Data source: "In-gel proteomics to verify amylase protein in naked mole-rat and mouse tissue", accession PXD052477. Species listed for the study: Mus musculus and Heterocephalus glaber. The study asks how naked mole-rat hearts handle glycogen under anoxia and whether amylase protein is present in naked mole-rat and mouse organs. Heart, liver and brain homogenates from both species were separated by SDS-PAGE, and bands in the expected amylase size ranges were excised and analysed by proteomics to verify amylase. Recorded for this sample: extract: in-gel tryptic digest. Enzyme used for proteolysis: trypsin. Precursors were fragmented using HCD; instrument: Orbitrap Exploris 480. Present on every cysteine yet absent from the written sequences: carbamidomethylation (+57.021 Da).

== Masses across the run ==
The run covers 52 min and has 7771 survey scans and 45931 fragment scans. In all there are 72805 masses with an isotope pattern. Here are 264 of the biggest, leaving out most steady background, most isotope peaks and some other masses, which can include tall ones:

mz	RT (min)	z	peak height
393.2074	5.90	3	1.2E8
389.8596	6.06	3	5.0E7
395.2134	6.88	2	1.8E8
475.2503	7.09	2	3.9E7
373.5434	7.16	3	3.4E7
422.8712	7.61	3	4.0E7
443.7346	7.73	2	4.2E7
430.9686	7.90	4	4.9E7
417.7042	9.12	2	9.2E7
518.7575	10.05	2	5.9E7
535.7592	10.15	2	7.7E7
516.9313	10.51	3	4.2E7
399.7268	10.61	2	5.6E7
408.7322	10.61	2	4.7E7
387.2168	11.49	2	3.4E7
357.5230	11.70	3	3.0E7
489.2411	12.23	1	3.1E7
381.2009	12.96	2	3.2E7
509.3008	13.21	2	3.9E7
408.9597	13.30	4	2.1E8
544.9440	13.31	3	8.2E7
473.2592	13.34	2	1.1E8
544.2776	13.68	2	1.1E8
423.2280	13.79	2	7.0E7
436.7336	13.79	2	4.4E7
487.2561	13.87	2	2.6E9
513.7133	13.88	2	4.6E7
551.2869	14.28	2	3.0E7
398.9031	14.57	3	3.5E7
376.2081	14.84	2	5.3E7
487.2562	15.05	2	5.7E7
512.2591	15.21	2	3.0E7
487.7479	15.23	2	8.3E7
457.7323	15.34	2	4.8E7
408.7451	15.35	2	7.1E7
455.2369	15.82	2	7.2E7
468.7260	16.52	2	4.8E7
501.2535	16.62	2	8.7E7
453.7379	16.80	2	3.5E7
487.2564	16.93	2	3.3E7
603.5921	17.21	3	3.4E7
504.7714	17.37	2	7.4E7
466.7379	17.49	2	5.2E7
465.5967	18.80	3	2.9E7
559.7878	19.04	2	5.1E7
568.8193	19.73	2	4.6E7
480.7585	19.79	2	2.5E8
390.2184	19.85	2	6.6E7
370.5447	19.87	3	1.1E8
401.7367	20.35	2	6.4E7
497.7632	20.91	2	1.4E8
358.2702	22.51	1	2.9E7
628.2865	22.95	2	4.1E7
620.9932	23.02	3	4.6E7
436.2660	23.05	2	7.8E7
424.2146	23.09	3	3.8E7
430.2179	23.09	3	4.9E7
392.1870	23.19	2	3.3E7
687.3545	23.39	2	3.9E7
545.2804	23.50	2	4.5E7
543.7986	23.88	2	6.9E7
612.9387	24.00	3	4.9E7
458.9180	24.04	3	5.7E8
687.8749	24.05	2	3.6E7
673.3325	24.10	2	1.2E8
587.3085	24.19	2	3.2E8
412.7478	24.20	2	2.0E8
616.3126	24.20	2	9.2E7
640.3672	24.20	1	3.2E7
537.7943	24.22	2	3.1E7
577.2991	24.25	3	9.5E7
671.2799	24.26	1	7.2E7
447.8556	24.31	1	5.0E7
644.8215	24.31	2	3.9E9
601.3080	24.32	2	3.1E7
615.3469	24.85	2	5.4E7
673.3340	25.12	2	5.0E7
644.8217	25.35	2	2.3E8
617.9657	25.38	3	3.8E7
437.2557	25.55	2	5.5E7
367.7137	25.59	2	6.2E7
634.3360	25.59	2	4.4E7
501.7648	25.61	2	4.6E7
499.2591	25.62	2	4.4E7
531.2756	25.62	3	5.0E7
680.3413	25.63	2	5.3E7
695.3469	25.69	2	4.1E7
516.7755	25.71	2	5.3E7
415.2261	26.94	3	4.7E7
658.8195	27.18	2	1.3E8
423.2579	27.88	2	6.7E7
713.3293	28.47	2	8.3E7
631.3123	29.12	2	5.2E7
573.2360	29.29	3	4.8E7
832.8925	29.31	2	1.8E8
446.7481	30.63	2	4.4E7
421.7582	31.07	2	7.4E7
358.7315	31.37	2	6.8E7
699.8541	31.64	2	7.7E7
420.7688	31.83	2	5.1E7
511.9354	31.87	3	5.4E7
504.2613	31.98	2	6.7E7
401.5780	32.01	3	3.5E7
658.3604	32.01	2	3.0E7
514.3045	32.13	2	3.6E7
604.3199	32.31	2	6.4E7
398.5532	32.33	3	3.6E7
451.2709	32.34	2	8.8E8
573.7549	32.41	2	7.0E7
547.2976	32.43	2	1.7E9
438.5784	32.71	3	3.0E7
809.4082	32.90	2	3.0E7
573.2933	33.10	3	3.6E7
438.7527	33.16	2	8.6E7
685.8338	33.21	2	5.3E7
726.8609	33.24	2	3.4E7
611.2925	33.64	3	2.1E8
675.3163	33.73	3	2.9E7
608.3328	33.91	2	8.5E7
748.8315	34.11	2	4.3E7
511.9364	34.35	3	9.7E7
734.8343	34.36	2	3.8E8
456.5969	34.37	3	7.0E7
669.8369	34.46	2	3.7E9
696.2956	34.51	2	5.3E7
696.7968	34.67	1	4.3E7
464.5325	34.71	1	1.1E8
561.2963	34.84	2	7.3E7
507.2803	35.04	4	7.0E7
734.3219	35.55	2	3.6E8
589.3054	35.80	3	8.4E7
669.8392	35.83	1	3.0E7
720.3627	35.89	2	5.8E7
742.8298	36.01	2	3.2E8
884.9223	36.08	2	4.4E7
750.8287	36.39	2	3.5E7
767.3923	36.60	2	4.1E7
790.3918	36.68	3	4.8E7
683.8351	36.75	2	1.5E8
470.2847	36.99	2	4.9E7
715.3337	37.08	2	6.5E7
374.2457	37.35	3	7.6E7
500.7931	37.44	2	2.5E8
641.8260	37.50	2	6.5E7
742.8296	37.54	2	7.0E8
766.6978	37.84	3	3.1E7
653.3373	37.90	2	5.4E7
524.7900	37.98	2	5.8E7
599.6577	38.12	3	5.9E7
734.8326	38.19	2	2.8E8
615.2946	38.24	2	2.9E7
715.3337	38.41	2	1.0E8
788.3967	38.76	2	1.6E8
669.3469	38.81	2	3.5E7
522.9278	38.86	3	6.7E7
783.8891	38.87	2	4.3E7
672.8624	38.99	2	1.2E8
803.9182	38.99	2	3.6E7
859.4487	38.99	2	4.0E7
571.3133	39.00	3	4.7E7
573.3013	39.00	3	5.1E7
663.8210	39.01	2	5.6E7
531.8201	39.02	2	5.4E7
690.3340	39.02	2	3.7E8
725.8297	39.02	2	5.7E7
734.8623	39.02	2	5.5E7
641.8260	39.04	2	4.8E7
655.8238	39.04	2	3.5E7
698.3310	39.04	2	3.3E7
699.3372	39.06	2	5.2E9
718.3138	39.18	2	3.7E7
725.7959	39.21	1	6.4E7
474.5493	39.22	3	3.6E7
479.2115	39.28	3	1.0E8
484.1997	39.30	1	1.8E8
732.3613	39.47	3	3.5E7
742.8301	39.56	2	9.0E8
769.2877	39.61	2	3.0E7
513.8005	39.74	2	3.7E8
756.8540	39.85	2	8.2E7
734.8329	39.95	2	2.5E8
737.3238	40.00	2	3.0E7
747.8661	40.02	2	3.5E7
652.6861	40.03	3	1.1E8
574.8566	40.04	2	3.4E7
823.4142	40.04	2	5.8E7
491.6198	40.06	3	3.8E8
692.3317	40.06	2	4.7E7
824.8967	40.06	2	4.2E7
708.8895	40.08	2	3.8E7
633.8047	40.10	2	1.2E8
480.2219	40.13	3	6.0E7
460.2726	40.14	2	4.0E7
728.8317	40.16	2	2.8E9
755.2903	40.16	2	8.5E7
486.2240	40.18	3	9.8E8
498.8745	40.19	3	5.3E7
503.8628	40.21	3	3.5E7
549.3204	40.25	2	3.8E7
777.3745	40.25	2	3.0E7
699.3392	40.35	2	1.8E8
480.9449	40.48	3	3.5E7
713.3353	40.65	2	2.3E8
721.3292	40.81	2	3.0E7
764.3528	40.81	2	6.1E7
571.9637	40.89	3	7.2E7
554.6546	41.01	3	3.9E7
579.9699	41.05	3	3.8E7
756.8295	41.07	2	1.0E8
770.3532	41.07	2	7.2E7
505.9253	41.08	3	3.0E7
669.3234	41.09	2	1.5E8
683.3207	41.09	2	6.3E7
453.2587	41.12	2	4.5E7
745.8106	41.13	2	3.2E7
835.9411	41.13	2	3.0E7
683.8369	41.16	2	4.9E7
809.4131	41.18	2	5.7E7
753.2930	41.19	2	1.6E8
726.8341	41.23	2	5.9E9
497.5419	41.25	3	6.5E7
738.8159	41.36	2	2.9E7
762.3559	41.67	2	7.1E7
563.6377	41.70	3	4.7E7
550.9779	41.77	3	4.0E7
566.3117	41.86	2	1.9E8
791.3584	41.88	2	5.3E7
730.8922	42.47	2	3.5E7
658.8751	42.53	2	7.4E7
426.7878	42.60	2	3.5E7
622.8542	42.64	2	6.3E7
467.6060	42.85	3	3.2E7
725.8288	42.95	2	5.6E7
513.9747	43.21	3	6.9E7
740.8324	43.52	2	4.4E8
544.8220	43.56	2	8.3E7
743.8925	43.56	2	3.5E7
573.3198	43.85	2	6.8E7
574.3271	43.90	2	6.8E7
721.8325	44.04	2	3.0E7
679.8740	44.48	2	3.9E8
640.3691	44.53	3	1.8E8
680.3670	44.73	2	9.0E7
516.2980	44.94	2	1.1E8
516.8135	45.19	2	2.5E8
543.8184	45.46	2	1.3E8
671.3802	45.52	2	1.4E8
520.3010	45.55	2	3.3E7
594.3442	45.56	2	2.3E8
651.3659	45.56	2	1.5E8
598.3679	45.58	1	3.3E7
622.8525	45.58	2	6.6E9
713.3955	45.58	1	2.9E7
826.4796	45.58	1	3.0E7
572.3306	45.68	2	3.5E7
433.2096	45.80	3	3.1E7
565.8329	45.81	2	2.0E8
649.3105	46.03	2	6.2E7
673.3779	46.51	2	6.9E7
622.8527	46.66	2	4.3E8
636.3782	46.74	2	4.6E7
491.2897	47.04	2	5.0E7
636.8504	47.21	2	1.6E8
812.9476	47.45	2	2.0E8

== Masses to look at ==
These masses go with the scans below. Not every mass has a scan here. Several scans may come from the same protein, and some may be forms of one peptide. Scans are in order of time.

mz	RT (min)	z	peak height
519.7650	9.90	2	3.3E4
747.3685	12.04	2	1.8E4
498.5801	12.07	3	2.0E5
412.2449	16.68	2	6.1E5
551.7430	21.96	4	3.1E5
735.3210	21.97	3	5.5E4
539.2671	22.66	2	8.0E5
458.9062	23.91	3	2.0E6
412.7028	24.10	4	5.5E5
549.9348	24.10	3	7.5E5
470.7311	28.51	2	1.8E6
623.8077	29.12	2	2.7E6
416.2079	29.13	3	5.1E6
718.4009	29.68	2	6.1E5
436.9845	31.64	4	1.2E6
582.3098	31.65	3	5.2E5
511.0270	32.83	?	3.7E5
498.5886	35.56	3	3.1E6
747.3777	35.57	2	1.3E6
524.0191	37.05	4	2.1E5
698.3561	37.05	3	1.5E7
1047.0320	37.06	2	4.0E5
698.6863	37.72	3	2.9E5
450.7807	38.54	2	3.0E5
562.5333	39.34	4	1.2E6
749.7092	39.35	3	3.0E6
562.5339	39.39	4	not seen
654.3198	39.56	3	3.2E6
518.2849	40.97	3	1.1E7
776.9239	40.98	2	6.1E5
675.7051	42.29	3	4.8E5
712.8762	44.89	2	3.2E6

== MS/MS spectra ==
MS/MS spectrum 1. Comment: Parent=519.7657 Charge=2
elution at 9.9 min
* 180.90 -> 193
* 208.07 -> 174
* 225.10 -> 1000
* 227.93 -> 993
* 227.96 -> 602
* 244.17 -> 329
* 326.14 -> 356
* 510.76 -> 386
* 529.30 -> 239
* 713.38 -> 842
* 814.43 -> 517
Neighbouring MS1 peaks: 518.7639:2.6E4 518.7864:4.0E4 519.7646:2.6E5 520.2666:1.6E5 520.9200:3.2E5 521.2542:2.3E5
Explained peaks: y2+ 244.17 | y5+ 529.30 | y7+ 713.38 | y8+ 814.43 | b2+ 225.10 | b3+ 326.14 | prec-H2O++ 510.76
Proposed peptides:
#1 SHTPSPTSPK - 0.90
Source protein: Adenylyl cyclase-associated protein (Cap2, A0AAX6PBB4, Heterocephalus glaber)

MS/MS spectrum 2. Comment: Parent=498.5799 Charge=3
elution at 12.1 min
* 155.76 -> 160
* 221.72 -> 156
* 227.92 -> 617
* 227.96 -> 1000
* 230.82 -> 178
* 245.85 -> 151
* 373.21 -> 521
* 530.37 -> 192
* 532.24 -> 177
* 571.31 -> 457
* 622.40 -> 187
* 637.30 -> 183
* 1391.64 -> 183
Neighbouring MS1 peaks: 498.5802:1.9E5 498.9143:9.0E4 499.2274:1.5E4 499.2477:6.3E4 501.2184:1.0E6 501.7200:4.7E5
Explained peaks: y3+ 373.21 | y5+ 571.31 | b5+ 637.30
Proposed peptides:
#1 LEHEQASQPTPEK - 0.90
Source protein: Dystrobrevin alpha isoform X1 (Dtna, A0AAX6R4V5, Heterocephalus glaber)

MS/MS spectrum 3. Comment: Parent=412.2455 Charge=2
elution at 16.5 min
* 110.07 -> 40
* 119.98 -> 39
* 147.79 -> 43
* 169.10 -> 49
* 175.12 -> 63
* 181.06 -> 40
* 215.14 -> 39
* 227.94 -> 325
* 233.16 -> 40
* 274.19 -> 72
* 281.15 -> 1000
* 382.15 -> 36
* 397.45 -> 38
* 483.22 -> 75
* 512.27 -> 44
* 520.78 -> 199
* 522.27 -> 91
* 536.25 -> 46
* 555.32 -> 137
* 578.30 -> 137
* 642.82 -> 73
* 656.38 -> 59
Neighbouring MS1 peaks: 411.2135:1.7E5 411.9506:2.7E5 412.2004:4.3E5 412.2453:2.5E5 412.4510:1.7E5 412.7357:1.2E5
Explained peaks: none
Proposed peptides: no confident match

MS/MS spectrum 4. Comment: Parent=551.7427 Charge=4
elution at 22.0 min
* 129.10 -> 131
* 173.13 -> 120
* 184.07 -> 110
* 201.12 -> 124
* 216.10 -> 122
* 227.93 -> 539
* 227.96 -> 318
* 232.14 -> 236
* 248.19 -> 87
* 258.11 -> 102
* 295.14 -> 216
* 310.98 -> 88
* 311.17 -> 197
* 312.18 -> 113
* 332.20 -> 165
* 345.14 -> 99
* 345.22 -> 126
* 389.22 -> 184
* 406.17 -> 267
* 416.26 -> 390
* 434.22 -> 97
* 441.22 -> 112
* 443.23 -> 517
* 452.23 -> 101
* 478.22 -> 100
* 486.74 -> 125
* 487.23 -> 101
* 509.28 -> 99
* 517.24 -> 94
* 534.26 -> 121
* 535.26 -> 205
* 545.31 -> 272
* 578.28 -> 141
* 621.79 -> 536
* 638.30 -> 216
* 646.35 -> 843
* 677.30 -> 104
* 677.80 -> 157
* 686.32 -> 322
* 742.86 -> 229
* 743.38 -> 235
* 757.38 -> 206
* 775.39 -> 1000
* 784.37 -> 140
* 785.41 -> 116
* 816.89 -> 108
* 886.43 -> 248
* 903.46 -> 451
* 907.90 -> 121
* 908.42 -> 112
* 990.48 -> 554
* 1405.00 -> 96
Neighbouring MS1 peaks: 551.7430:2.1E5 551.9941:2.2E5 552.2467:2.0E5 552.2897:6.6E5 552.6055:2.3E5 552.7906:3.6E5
Explained peaks: y2+ 312.18 | y3+ 441.22 | y9++ 578.28 | y10++ 621.79 | y11++ 686.32 | y12++ 742.86 | y11-NH3++ 677.80
Proposed peptides:
#1 NNPSCM[+15.9949]LESSNRLDEEHR - 0.90
Source protein: Dystrobrevin alpha isoform X1 (Dtna, A0AAX6R4V5, Heterocephalus glaber)

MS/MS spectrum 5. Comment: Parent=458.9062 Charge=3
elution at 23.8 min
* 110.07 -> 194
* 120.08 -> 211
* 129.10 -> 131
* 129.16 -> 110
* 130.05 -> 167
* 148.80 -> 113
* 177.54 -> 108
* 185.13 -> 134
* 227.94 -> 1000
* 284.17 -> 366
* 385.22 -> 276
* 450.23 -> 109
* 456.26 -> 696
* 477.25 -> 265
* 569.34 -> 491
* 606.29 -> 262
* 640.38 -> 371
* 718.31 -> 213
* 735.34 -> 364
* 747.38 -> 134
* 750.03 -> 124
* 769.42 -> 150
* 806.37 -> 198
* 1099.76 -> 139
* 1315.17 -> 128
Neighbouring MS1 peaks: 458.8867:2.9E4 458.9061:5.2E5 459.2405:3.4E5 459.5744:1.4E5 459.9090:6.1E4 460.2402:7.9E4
Explained peaks: y2+ 284.17 | y3+ 385.22 | y4+ 456.26 | y5+ 569.34 | y6+ 640.38 | y7+ 769.42 | b4+ 477.25 | b5+ 606.29 | b6+ 735.34 | b7+ 806.37 | y1-H2O+ 129.10 | b6-NH3+ 718.31 | int(AL) 185.13 | H immonium 110.07 | F immonium 120.08
Proposed peptides:
#1 KSNFEEALATHK - 0.99
Source protein: Protein disulfide-isomerase (P4HB, G5BJ77, Heterocephalus glaber)

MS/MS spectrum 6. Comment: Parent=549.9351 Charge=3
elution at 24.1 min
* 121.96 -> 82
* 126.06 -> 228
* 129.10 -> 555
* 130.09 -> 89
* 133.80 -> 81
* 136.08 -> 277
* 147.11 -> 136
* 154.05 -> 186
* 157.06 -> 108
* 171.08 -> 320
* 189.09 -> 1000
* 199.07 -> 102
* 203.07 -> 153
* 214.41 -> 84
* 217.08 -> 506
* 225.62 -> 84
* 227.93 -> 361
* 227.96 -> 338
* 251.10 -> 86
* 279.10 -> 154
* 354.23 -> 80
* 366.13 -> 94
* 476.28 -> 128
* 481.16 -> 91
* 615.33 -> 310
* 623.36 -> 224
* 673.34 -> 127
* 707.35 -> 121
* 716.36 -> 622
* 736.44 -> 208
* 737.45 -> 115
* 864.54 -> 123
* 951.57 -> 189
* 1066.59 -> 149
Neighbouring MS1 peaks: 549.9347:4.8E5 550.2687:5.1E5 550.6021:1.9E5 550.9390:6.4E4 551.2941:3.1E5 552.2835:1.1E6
Explained peaks: y1+ 147.11 | y5+ 623.36 | y6+ 736.44 | y7+ 864.54 | y8+ 951.57 | y8++ 476.28 | y9+ 1066.59 | y10++ 615.33 | y12++ 716.36 | b2+ 217.08 | y1-H2O+ 129.10 | y1-NH3+ 130.09 | y12-H2O++ 707.35 | b2-H2O+ 199.07 | a2+ 189.09 | int(SD) 203.07 | int(DY-CO) 251.10 | int(DY) 279.10 | int(SDY) 366.13 | Y immonium 136.08
Proposed peptides:
#1 SESDYDSKLSNFKK - 0.99
Source protein: Protein disulfide-isomerase (P4HB, G5BJ77, Heterocephalus glaber)

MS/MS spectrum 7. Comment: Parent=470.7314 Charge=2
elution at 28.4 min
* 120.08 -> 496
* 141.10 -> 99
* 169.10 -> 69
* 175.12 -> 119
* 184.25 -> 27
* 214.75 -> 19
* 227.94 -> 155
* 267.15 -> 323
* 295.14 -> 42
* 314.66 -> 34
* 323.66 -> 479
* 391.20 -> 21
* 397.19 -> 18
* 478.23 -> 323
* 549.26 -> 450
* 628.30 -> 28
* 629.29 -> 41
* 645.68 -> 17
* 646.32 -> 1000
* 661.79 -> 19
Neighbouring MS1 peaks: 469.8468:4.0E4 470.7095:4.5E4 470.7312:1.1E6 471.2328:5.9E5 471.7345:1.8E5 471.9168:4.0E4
Explained peaks: y1+ 175.12 | y4+ 478.23 | y5+ 549.26 | y6+ 646.32 | y6++ 323.66 | y7++ 397.19 | b2+ 295.14 | y6-H2O+ 628.30 | y6-NH3+ 629.29 | y6-H2O++ 314.66 | a2+ 267.15 | int(PA-CO) 141.10 | int(PA) 169.10 | F immonium 120.08
Proposed peptides:
#1 FFPASTDR - 0.99
Source protein: Protein disulfide-isomerase (P4HB, G5BJ77, Heterocephalus glaber)

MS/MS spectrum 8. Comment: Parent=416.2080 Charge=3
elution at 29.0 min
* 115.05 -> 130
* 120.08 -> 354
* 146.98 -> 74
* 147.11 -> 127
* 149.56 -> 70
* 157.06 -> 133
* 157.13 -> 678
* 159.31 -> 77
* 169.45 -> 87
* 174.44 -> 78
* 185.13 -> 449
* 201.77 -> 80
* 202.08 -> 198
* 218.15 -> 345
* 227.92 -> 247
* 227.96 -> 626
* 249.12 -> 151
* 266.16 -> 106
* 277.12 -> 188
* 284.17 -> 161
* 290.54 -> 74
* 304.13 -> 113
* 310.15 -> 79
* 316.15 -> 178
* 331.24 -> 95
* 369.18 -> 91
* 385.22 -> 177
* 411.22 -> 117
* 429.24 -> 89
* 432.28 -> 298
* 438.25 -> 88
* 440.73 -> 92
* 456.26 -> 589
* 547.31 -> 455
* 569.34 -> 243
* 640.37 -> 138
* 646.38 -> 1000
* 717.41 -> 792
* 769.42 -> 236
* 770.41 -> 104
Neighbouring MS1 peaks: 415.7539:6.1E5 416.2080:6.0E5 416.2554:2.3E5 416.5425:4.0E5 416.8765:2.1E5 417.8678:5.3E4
Against scan 5, this peptide measures about 128.09 Da lighter. Recurring here: that scan's y2+, y3+, y4+, y5+, y6+ and y7+.
Explained peaks: y1+ 147.11 | y2+ 284.17 | y3+ 385.22 | y4+ 456.26 | y5+ 569.34 | y6+ 640.37 | y7+ 769.42 | b2+ 202.08 | y2-H2O+ 266.16 | y4-H2O+ 438.25 | y8-H2O++ 440.73 | int(ATH) 310.15 | F immonium 120.08
Proposed peptides:
#1 SNFEEALATHK - 0.99
Source protein: Protein disulfide-isomerase (P4HB, G5BJ77, Heterocephalus glaber)

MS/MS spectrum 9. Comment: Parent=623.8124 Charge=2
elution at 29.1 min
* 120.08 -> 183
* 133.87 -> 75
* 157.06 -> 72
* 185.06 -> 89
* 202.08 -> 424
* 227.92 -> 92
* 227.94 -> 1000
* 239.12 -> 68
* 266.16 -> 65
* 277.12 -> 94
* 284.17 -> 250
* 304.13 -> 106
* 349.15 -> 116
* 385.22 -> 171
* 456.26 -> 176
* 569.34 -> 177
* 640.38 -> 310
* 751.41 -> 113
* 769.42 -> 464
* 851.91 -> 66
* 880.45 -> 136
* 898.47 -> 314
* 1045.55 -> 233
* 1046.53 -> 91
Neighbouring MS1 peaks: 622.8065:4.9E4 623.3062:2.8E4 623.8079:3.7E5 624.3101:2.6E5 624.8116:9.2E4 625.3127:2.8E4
Same neutral mass as scan 8, at another charge and at about the same time. Shared peaks include that scan's b2+, y2+, y3+, y4+, y5+, y6+ and y7+.
Explained peaks: y2+ 284.17 | y3+ 385.22 | y4+ 456.26 | y5+ 569.34 | y6+ 640.38 | y7+ 769.42 | y8+ 898.47 | b2+ 202.08 | b3+ 349.15 | y2-H2O+ 266.16 | y7-H2O+ 751.41 | y8-H2O+ 880.45 | b2-NH3+ 185.06 | int(TH) 239.12 | int(FE) 277.12 | F immonium 120.08
Proposed peptides:
#1 SNFEEALATHK - 0.90
Source protein: Protein disulfide-isomerase (P4HB, G5BJ77, Heterocephalus glaber)

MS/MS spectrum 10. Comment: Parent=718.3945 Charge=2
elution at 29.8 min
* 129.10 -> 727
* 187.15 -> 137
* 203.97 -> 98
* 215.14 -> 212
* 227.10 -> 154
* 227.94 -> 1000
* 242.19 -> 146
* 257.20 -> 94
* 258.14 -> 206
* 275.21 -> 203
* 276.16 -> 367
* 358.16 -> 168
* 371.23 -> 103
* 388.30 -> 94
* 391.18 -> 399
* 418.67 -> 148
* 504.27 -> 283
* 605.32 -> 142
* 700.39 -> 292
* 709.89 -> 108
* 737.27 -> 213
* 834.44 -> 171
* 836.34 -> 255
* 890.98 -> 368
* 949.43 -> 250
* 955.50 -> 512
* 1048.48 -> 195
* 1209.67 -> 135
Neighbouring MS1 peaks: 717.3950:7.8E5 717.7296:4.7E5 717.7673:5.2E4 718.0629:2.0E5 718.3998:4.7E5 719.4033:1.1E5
Explained peaks: y2+ 275.21 | y3+ 388.30 | y10+ 1209.67 | b2+ 227.10 | b6+ 737.27 | b7+ 836.34 | b7++ 418.67 | b8+ 949.43 | y1-H2O+ 129.10 | y2-H2O+ 257.20 | prec-NH3++ 709.89
Proposed peptides:
#1 PEEEDHVLVLKK - 0.99
Source protein: Protein disulfide-isomerase (P4HB, G5BJ77, Heterocephalus glaber)

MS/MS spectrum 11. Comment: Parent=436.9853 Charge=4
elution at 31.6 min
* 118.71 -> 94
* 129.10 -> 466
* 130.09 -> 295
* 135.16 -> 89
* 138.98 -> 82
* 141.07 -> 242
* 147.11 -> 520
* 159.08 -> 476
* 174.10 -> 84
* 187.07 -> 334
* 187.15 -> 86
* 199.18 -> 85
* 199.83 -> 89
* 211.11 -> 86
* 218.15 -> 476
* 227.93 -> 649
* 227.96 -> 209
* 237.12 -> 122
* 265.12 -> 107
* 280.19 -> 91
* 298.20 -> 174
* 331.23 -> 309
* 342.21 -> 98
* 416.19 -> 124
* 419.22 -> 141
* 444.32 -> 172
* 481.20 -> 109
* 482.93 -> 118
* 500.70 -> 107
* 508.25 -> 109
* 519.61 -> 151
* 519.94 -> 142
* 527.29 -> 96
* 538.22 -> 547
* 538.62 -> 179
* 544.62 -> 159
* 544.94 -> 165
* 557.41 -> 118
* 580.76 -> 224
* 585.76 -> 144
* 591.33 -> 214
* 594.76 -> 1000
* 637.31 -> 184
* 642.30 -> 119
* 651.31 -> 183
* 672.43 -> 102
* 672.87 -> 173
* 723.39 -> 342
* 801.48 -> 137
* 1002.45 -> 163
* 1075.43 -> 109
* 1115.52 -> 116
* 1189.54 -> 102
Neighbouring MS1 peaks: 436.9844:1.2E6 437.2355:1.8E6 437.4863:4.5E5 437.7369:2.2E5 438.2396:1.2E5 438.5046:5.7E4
Explained peaks: y1+ 147.11 | y2+ 218.15 | y3+ 331.23 | y4+ 444.32 | y5+ 557.41 | y6+ 672.43 | y7+ 801.48 | y9++ 527.29 | y10++ 591.33 | y11++ 672.87 | y12++ 723.39 | y14+++ 544.62 | b10++ 594.76 | b11++ 651.31 | y1-H2O+ 129.10 | y1-NH3+ 130.09 | b10-H2O++ 585.76 | b11-H2O++ 642.30 | int(GE-CO) 159.08 | int(GE) 187.07 | int(TY-CO) 237.12 | int(TY) 265.12 | int(DII) 342.21
Proposed peptides:
#1 LGETYKDHEDIIIAK - 0.99
Source protein: Protein disulfide-isomerase (P4HB, G5BJ77, Heterocephalus glaber)

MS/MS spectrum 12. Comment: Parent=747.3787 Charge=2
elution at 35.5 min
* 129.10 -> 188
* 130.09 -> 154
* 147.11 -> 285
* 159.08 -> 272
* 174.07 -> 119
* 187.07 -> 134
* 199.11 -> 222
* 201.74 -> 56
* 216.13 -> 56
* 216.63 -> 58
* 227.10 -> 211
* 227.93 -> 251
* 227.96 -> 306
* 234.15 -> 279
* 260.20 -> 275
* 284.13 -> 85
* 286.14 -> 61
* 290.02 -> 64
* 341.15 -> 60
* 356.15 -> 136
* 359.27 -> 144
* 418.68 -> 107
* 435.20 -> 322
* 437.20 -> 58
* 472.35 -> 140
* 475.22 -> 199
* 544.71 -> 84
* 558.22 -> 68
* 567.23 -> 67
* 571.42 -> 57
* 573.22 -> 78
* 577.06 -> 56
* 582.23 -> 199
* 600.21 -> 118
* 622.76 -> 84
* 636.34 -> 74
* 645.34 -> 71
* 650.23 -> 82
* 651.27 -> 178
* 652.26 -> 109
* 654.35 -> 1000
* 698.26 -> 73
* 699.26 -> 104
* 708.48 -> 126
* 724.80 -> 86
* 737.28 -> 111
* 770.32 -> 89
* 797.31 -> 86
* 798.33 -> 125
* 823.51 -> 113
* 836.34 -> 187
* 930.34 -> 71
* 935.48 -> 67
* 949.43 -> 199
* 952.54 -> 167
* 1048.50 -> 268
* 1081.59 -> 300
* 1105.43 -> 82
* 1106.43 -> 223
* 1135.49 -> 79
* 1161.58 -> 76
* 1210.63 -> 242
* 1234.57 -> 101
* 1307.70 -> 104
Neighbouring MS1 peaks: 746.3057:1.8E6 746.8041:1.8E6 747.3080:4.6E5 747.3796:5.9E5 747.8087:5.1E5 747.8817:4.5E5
Explained peaks: y1+ 147.11 | y2+ 260.20 | y3+ 359.27 | y4+ 472.35 | y5+ 571.42 | y6+ 708.48 | y7+ 823.51 | y8+ 952.54 | y9+ 1081.59 | y10+ 1210.63 | y11+ 1307.70 | y11++ 654.35 | b2+ 187.07 | b3+ 284.13 | b10+ 1135.49 | b11+ 1234.57 | y1-H2O+ 129.10 | y1-NH3+ 130.09 | y11-H2O++ 645.34 | a2+ 159.08 | int(PEE) 356.15 | int(PEEEDH) 737.28
Proposed peptides:
#1 DAPEEEDHVLVLK - 0.99
Source protein: Protein disulfide-isomerase (P4HB, G5BJ77, Heterocephalus glaber)

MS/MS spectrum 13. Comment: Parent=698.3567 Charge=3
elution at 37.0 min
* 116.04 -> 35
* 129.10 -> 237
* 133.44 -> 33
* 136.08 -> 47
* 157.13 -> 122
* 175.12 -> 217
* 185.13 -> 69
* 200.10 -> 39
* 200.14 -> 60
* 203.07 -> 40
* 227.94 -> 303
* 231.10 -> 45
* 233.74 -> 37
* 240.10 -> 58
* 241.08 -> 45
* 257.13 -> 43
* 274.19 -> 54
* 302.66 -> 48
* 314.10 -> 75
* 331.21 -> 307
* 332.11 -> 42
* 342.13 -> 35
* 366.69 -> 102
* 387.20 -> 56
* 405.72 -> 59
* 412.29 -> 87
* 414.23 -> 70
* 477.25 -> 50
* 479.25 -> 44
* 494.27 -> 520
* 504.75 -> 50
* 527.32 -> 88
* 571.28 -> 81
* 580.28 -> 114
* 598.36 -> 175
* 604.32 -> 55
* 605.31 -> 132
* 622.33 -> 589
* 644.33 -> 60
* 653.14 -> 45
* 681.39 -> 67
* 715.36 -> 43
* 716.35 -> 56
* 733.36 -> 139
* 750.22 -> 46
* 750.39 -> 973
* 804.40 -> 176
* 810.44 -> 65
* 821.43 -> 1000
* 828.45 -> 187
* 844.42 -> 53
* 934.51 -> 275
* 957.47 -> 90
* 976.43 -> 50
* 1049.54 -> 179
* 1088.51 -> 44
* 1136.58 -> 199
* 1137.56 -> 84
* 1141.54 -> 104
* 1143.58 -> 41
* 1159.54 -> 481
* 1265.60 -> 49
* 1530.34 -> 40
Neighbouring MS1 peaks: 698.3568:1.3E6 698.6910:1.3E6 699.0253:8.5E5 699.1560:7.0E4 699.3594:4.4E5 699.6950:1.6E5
Explained peaks: y1+ 175.12 | y2+ 274.19 | y3+ 331.21 | y4+ 494.27 | y5+ 622.33 | y6+ 750.39 | y7+ 821.43 | y8+ 934.51 | y9+ 1049.54 | y10+ 1136.58 | y11+ 1265.60 | b2+ 185.13 | b4+ 412.29 | b5+ 527.32 | b6+ 598.36 | b8+ 828.45 | b9+ 957.47 | b9++ 479.25 | b11+ 1159.54 | b11++ 580.28 | y4-NH3+ 477.25 | y5-NH3+ 605.31 | y6-NH3+ 733.36 | y7-NH3+ 804.40 | b7-H2O+ 681.39 | b8-H2O+ 810.44 | b8-H2O++ 405.72 | b11-H2O+ 1141.54 | b11-H2O++ 571.28 | a2+ 157.13 | int(AQ) 200.10 | int(AK) 200.14 | int(SD) 203.07 | int(TE) 231.10 | int(QQ) 257.13 | int(ESD-H2O) 314.10 | int(ESD) 332.11 | int(AKVD) 414.23 | Y immonium 136.08
Proposed peptides:
#1 LAKVDATEESDLAQQYGVR - 0.99
Source protein: Protein disulfide-isomerase (P4HB, G5BJ77, Heterocephalus glaber)

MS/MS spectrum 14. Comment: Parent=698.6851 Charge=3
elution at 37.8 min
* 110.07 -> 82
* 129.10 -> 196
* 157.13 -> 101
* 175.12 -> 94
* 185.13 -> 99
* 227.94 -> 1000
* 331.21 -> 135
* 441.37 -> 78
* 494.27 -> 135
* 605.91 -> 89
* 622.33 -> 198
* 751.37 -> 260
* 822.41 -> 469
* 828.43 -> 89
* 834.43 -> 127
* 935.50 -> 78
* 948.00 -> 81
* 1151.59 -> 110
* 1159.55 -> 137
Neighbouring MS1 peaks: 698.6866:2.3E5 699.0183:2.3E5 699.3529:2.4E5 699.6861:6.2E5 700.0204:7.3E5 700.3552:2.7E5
Compared with scan 13, the neutral mass is about 0.99 Da heavier. The peaks in common include that scan's b2+, b8+, b11+, y1+, y3+, y4+ and y5+. Moved by the same mass: scan 13's y6+ to 751.37, y7+ to 822.41, y8+ to 935.50.
Explained peaks: y1+ 175.12 | y3+ 331.21 | y4+ 494.27 | y5+ 622.33 | y6+ 751.37 | y7+ 822.41 | y8+ 935.50 | b2+ 185.13 | b8+ 828.43 | b11+ 1159.55 | a2+ 157.13
Proposed peptides:
#1 LAKVDATEESDLAQ[+0.9840]QYGVR - 0.95
Source protein: Protein disulfide-isomerase (P4HB, G5BJ77, Heterocephalus glaber)

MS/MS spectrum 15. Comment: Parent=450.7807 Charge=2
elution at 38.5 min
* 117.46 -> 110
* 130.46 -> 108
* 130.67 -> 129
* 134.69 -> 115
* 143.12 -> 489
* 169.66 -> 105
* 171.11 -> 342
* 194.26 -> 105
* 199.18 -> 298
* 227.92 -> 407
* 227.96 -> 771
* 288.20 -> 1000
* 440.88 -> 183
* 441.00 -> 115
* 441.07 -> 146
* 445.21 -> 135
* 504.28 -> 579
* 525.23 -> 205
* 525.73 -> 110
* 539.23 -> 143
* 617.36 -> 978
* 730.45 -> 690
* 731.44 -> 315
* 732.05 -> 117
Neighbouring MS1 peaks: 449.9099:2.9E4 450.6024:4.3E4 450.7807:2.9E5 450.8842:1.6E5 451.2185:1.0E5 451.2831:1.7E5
Explained peaks: y2+ 288.20 | y4+ 504.28 | y5+ 617.36 | y6+ 730.45 | b2+ 171.11 | a2+ 143.12
Proposed peptides:
#1 AVIITDLR - 0.95
Source protein: STAM-binding protein (STAMBP, A0A0P6K7S6, Heterocephalus glaber)

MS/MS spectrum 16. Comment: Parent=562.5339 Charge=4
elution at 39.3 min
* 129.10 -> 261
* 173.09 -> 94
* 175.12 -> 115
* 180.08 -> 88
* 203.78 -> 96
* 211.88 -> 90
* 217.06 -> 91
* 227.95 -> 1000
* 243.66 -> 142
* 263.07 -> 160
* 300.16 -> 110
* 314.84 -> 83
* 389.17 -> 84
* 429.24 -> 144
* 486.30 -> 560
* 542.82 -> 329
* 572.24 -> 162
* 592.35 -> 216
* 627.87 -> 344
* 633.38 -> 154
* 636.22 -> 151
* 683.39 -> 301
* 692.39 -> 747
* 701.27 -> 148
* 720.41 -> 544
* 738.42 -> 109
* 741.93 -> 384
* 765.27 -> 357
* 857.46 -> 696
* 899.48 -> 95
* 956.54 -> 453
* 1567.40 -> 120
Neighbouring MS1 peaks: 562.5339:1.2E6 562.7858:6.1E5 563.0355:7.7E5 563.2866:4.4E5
Explained peaks: y1+ 175.12 | y4+ 486.30 | y4++ 243.66 | y5+ 633.38 | y6+ 720.41 | y7+ 857.46 | y7++ 429.24 | y8+ 956.54 | y9++ 542.82 | y10++ 592.35 | y11++ 627.87 | y12++ 692.39 | y13++ 741.93 | b2+ 263.07 | b7+ 765.27 | y12-H2O++ 683.39 | b6-CH4SO+ 572.24 | b7-CH4SO+ 701.27 | int(TA) 173.09 | int(VEA) 300.16
Proposed peptides:
#1 M[+15.9949]DSTANEVEAVKVHSFPTLR - 0.99
Source protein: Protein disulfide-isomerase (P4HB, G5BJ77, Heterocephalus glaber)

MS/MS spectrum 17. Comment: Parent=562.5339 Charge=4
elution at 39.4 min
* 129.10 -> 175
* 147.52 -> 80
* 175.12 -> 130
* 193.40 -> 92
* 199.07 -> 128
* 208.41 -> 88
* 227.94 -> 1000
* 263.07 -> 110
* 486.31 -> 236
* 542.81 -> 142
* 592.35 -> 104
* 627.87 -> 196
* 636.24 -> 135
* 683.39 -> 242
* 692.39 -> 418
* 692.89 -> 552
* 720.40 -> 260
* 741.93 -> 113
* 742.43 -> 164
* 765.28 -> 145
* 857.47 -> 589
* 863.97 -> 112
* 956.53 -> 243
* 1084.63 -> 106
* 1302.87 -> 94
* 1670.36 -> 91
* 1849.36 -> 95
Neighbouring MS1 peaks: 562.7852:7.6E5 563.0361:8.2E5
The same precursor as scan 16 and at about the same time. The peaks in common include that scan's y6+, y7+, y8+, y9++, y10++, y11++, y12++ and y13++.
Explained peaks: y1+ 175.12 | y4+ 486.31 | y6+ 720.40 | y7+ 857.47 | y8+ 956.53 | y9+ 1084.63 | y9++ 542.81 | y10++ 592.35 | y11++ 627.87 | y12++ 692.39 | y13++ 741.93 | b2+ 263.07 | b6+ 636.24 | b7+ 765.28 | y12-H2O++ 683.39 | b2-CH4SO+ 199.07 | y12++ isotope 692.89
Proposed peptides:
#1 M[+15.9949]DSTANEVEAVKVHSFPTLR - 0.99
Source protein: Protein disulfide-isomerase (P4HB, G5BJ77, Heterocephalus glaber)

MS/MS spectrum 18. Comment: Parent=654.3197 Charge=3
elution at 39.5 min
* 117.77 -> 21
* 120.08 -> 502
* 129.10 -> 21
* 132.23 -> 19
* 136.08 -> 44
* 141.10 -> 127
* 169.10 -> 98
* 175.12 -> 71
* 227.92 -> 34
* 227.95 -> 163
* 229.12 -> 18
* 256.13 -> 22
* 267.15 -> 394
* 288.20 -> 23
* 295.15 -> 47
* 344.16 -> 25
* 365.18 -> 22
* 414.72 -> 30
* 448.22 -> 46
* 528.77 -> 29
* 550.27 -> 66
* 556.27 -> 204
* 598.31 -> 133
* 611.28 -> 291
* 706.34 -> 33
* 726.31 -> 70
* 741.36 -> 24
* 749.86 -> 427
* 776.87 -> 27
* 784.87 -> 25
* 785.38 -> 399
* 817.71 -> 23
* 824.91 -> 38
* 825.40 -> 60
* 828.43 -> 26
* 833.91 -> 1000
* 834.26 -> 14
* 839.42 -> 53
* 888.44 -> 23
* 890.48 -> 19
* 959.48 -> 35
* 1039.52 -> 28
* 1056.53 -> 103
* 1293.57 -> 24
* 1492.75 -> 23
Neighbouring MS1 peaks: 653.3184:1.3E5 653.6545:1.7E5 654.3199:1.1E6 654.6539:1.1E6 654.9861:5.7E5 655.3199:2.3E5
Compared with scan 7, the neutral mass is about 1020.49 Da heavier. Recurring here: scan 7's b2+ and y1+. Moved by the same mass, divided by the ion's charge: scan 7's y6++ to 833.91 (y15++ here).
Explained peaks: y1+ 175.12 | y4+ 448.22 | y5+ 611.28 | y6+ 726.31 | y9+ 1039.52 | y10++ 598.31 | y12++ 706.34 | y13++ 749.86 | y14++ 785.38 | y15++ 833.91 | y15+++ 556.27 | b2+ 295.15 | b5+ 550.27 | y3-NH3+ 344.16 | y13-NH3++ 741.36 | y14-NH3++ 776.87 | y15-H2O++ 824.91 | y15-NH3++ 825.40 | a2+ 267.15 | int(PA-CO) 141.10 | int(PA) 169.10 | int(PAS) 256.13 | F immonium 120.08 | Y immonium 136.08
Proposed peptides:
#1 FFPASTDRTVIDYSGER - 0.99
Source protein: Protein disulfide-isomerase (P4HB, G5BJ77, Heterocephalus glaber)

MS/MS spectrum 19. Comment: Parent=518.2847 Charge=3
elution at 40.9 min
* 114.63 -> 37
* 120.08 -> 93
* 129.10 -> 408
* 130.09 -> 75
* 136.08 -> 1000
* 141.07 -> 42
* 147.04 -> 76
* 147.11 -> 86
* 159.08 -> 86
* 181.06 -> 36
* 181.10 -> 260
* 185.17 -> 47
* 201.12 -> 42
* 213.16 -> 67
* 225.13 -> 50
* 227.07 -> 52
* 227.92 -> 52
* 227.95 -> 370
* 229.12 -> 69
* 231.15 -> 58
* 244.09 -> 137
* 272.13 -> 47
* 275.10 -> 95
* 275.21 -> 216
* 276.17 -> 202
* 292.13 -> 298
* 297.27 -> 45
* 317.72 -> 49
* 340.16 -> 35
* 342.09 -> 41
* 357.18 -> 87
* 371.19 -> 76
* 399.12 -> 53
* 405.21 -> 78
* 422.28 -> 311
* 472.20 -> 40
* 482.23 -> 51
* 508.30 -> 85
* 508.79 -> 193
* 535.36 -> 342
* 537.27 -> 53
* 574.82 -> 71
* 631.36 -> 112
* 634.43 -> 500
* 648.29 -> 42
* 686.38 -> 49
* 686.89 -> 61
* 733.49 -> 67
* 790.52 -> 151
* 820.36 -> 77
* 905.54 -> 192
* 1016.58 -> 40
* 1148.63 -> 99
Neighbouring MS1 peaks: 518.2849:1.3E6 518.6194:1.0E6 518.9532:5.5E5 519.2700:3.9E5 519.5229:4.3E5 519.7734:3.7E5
Explained peaks: y1+ 147.11 | y2+ 275.21 | y3+ 422.28 | y4+ 535.36 | y5+ 634.43 | y5++ 317.72 | y6+ 733.49 | y7+ 790.52 | y8+ 905.54 | y10+ 1148.63 | y10++ 574.82 | y11++ 631.36 | b2+ 292.13 | b3+ 405.21 | b7+ 820.36 | y1-H2O+ 129.10 | y1-NH3+ 130.09 | y9-NH3+ 1016.58 | y9-H2O++ 508.30 | y9-NH3++ 508.79 | y12-H2O++ 686.38 | y12-NH3++ 686.89 | b2-NH3+ 275.10 | int(VL-CO) 185.17 | int(LD-CO) 201.12 | int(VL) 213.16 | int(LD) 229.12 | int(DQ) 244.09 | int(DGV) 272.13 | int(FK) 276.17 | int(DGVV) 371.19 | F immonium 120.08 | Y immonium 136.08
Proposed peptides:
#1 YQLDQDGVVLFKK - 0.99
Source protein: Protein disulfide-isomerase (P4HB, G5BJ77, Heterocephalus glaber)

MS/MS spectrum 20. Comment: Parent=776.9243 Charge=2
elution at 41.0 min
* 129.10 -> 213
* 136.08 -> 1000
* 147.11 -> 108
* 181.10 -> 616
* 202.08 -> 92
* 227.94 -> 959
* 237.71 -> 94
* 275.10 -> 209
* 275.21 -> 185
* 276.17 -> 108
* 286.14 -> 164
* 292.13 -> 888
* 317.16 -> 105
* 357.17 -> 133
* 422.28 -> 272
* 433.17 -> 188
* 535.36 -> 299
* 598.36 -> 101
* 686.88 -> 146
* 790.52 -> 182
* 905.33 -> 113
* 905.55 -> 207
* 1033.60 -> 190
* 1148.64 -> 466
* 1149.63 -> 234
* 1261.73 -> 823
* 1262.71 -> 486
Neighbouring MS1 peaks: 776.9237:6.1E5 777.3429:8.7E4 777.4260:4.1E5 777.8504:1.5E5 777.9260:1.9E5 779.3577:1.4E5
The same neutral mass as scan 19, at another charge and at about the same time. Shared peaks include scan 19's b2+, y1+, y2+, y3+, y4+, y7+, y8+ and y10+.
Explained peaks: y1+ 147.11 | y2+ 275.21 | y3+ 422.28 | y4+ 535.36 | y7+ 790.52 | y8+ 905.55 | y9+ 1033.60 | y10+ 1148.64 | y11+ 1261.73 | b2+ 292.13 | y1-H2O+ 129.10 | y12-NH3++ 686.88 | b2-NH3+ 275.10 | int(FK) 276.17 | Y immonium 136.08
Proposed peptides:
#1 YQLDQDGVVLFKK - 0.99
Source protein: Protein disulfide-isomerase (P4HB, G5BJ77, Heterocephalus glaber)

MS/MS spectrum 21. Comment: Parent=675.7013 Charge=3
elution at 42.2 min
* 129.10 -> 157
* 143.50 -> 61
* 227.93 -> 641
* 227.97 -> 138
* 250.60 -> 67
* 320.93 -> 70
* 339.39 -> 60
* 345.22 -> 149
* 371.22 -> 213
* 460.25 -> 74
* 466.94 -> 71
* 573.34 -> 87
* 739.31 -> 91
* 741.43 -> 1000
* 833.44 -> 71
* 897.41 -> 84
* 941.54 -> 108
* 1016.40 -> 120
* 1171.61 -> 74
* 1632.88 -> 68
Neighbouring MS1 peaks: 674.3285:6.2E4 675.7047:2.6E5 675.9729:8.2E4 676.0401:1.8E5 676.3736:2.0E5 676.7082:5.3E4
Explained peaks: y3+ 345.22 | y4+ 460.25 | y5+ 573.34 | y7+ 741.43 | y7++ 371.22 | y9+ 941.54
Proposed peptides:
#1 SLKPGALSNSESIPAIDGLR - 0.90
Source protein: STAM-binding protein (STAMBP, A0A0P6K7S6, Heterocephalus glaber)

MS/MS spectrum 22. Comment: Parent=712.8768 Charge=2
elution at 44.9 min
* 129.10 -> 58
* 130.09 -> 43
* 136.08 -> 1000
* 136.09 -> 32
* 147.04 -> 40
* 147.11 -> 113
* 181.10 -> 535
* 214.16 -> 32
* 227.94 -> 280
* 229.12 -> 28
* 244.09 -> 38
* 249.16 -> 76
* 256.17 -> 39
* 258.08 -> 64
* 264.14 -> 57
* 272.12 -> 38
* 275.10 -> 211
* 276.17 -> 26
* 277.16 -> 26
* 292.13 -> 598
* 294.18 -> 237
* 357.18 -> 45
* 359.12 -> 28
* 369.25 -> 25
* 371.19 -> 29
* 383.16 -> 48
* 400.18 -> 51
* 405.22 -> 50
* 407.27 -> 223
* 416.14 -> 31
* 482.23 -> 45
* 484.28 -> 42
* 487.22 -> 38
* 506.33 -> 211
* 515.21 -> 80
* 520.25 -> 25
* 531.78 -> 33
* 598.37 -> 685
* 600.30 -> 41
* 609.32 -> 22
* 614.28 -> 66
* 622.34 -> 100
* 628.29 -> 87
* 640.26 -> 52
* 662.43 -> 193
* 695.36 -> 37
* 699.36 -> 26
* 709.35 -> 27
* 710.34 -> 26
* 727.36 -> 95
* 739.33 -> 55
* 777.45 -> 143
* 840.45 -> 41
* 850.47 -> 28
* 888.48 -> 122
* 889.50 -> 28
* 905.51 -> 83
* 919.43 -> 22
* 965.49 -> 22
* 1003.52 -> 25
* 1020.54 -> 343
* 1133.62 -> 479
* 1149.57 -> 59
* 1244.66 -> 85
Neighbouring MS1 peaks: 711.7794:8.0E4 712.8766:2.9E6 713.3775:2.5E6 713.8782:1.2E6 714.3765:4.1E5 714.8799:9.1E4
Against scan 19, the neutral mass is about 128.09 Da lighter. Shared peaks include that scan's b2+, b3+ and y1+. Shifted by that mass: scan 19's y3+ to 294.18 (y2+ here), y4+ to 407.27 (y3+ here), y5+ to 506.33 (y4+ here), y7+ to 662.43 (y6+ here), y8+ to 777.45 (y7+ here).
Explained peaks: y1+ 147.11 | y2+ 294.18 | y3+ 407.27 | y4+ 506.33 | y6+ 662.43 | y7+ 777.45 | y8+ 905.51 | y9+ 1020.54 | y10+ 1133.62 | b2+ 292.13 | b3+ 405.22 | b4+ 520.25 | b8+ 919.43 | y1-H2O+ 129.10 | y1-NH3+ 130.09 | y2-H2O+ 276.17 | y2-NH3+ 277.16 | y8-NH3+ 888.48 | y9-NH3+ 1003.52 | y11-NH3+ 1244.66 | y11-H2O++ 622.34 | b2-NH3+ 275.10 | a2+ 264.14 | int(LD) 229.12 | int(DQ) 244.09 | int(GVV) 256.17 | int(DGV) 272.12 | int(QLD) 357.18 | int(DQD) 359.12 | int(GVVL) 369.25 | int(DGVV) 371.19 | int(QDGV) 400.18 | int(DQDG) 416.14 | Y immonium 136.08
Proposed peptides:
#1 YQLDQDGVVLFK - 0.99
Source protein: Protein disulfide-isomerase (P4HB, G5BJ77, Heterocephalus glaber)

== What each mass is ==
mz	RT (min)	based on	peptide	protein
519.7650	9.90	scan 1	SHTPSPTSPK	Cap2
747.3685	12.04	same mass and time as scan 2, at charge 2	LEHEQASQPTPEK	Dtna
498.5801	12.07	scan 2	LEHEQASQPTPEK	Dtna
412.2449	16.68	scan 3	unlabelled	-
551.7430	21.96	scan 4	NNPSCM[+15.9949]LESSNRLDEEHR	Dtna
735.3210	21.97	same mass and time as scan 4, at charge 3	NNPSCM[+15.9949]LESSNRLDEEHR	Dtna
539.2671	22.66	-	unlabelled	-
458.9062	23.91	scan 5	KSNFEEALATHK	P4HB
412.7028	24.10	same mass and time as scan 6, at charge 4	SESDYDSKLSNFKK	P4HB
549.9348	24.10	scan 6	SESDYDSKLSNFKK	P4HB
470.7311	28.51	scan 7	FFPASTDR	P4HB
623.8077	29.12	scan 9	SNFEEALATHK	P4HB
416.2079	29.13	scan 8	SNFEEALATHK	P4HB
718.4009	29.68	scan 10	PEEEDHVLVLKK	P4HB
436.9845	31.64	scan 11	LGETYKDHEDIIIAK	P4HB
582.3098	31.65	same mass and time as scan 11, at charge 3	LGETYKDHEDIIIAK	P4HB
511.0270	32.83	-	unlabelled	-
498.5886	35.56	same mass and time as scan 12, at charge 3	DAPEEEDHVLVLK	P4HB
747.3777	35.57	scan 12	DAPEEEDHVLVLK	P4HB
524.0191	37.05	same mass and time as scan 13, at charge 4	LAKVDATEESDLAQQYGVR	P4HB
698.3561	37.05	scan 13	LAKVDATEESDLAQQYGVR	P4HB
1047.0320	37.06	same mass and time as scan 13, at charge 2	LAKVDATEESDLAQQYGVR	P4HB
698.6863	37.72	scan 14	LAKVDATEESDLAQ[+0.9840]QYGVR	P4HB
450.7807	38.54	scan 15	AVIITDLR	STAMBP
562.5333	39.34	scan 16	M[+15.9949]DSTANEVEAVKVHSFPTLR	P4HB
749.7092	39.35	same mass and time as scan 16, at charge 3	M[+15.9949]DSTANEVEAVKVHSFPTLR	P4HB
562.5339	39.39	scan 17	M[+15.9949]DSTANEVEAVKVHSFPTLR	P4HB
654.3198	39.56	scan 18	FFPASTDRTVIDYSGER	P4HB
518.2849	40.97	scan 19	YQLDQDGVVLFKK	P4HB
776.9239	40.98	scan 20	YQLDQDGVVLFKK	P4HB
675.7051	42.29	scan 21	SLKPGALSNSESIPAIDGLR	STAMBP
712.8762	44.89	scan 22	YQLDQDGVVLFK	P4HB

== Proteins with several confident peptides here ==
- Scans 2 and 4: 2 peptides of Dystrobrevin alpha isoform X1 (Dtna, A0AAX6R4V5, Heterocephalus glaber). These scans cover residues 451-468 and 528-540 of its 780 residues.
- Scans 5, 6, 7, 8, 9, 10, 11, 12, 13, 14, 16, 17, 18, 19, 20 and 22: 12 peptides of Protein disulfide-isomerase (P4HB, G5BJ77, Heterocephalus glaber). These scans cover residues 20-44, 81-99, 198-210, 266-279 and 412-463 of its 509 residues.
- Scans 15 and 21: 2 peptides of STAM-binding protein (STAMBP, A0A0P6K7S6, Heterocephalus glaber). These scans cover residues 236-255 and 417-424 of its 424 residues.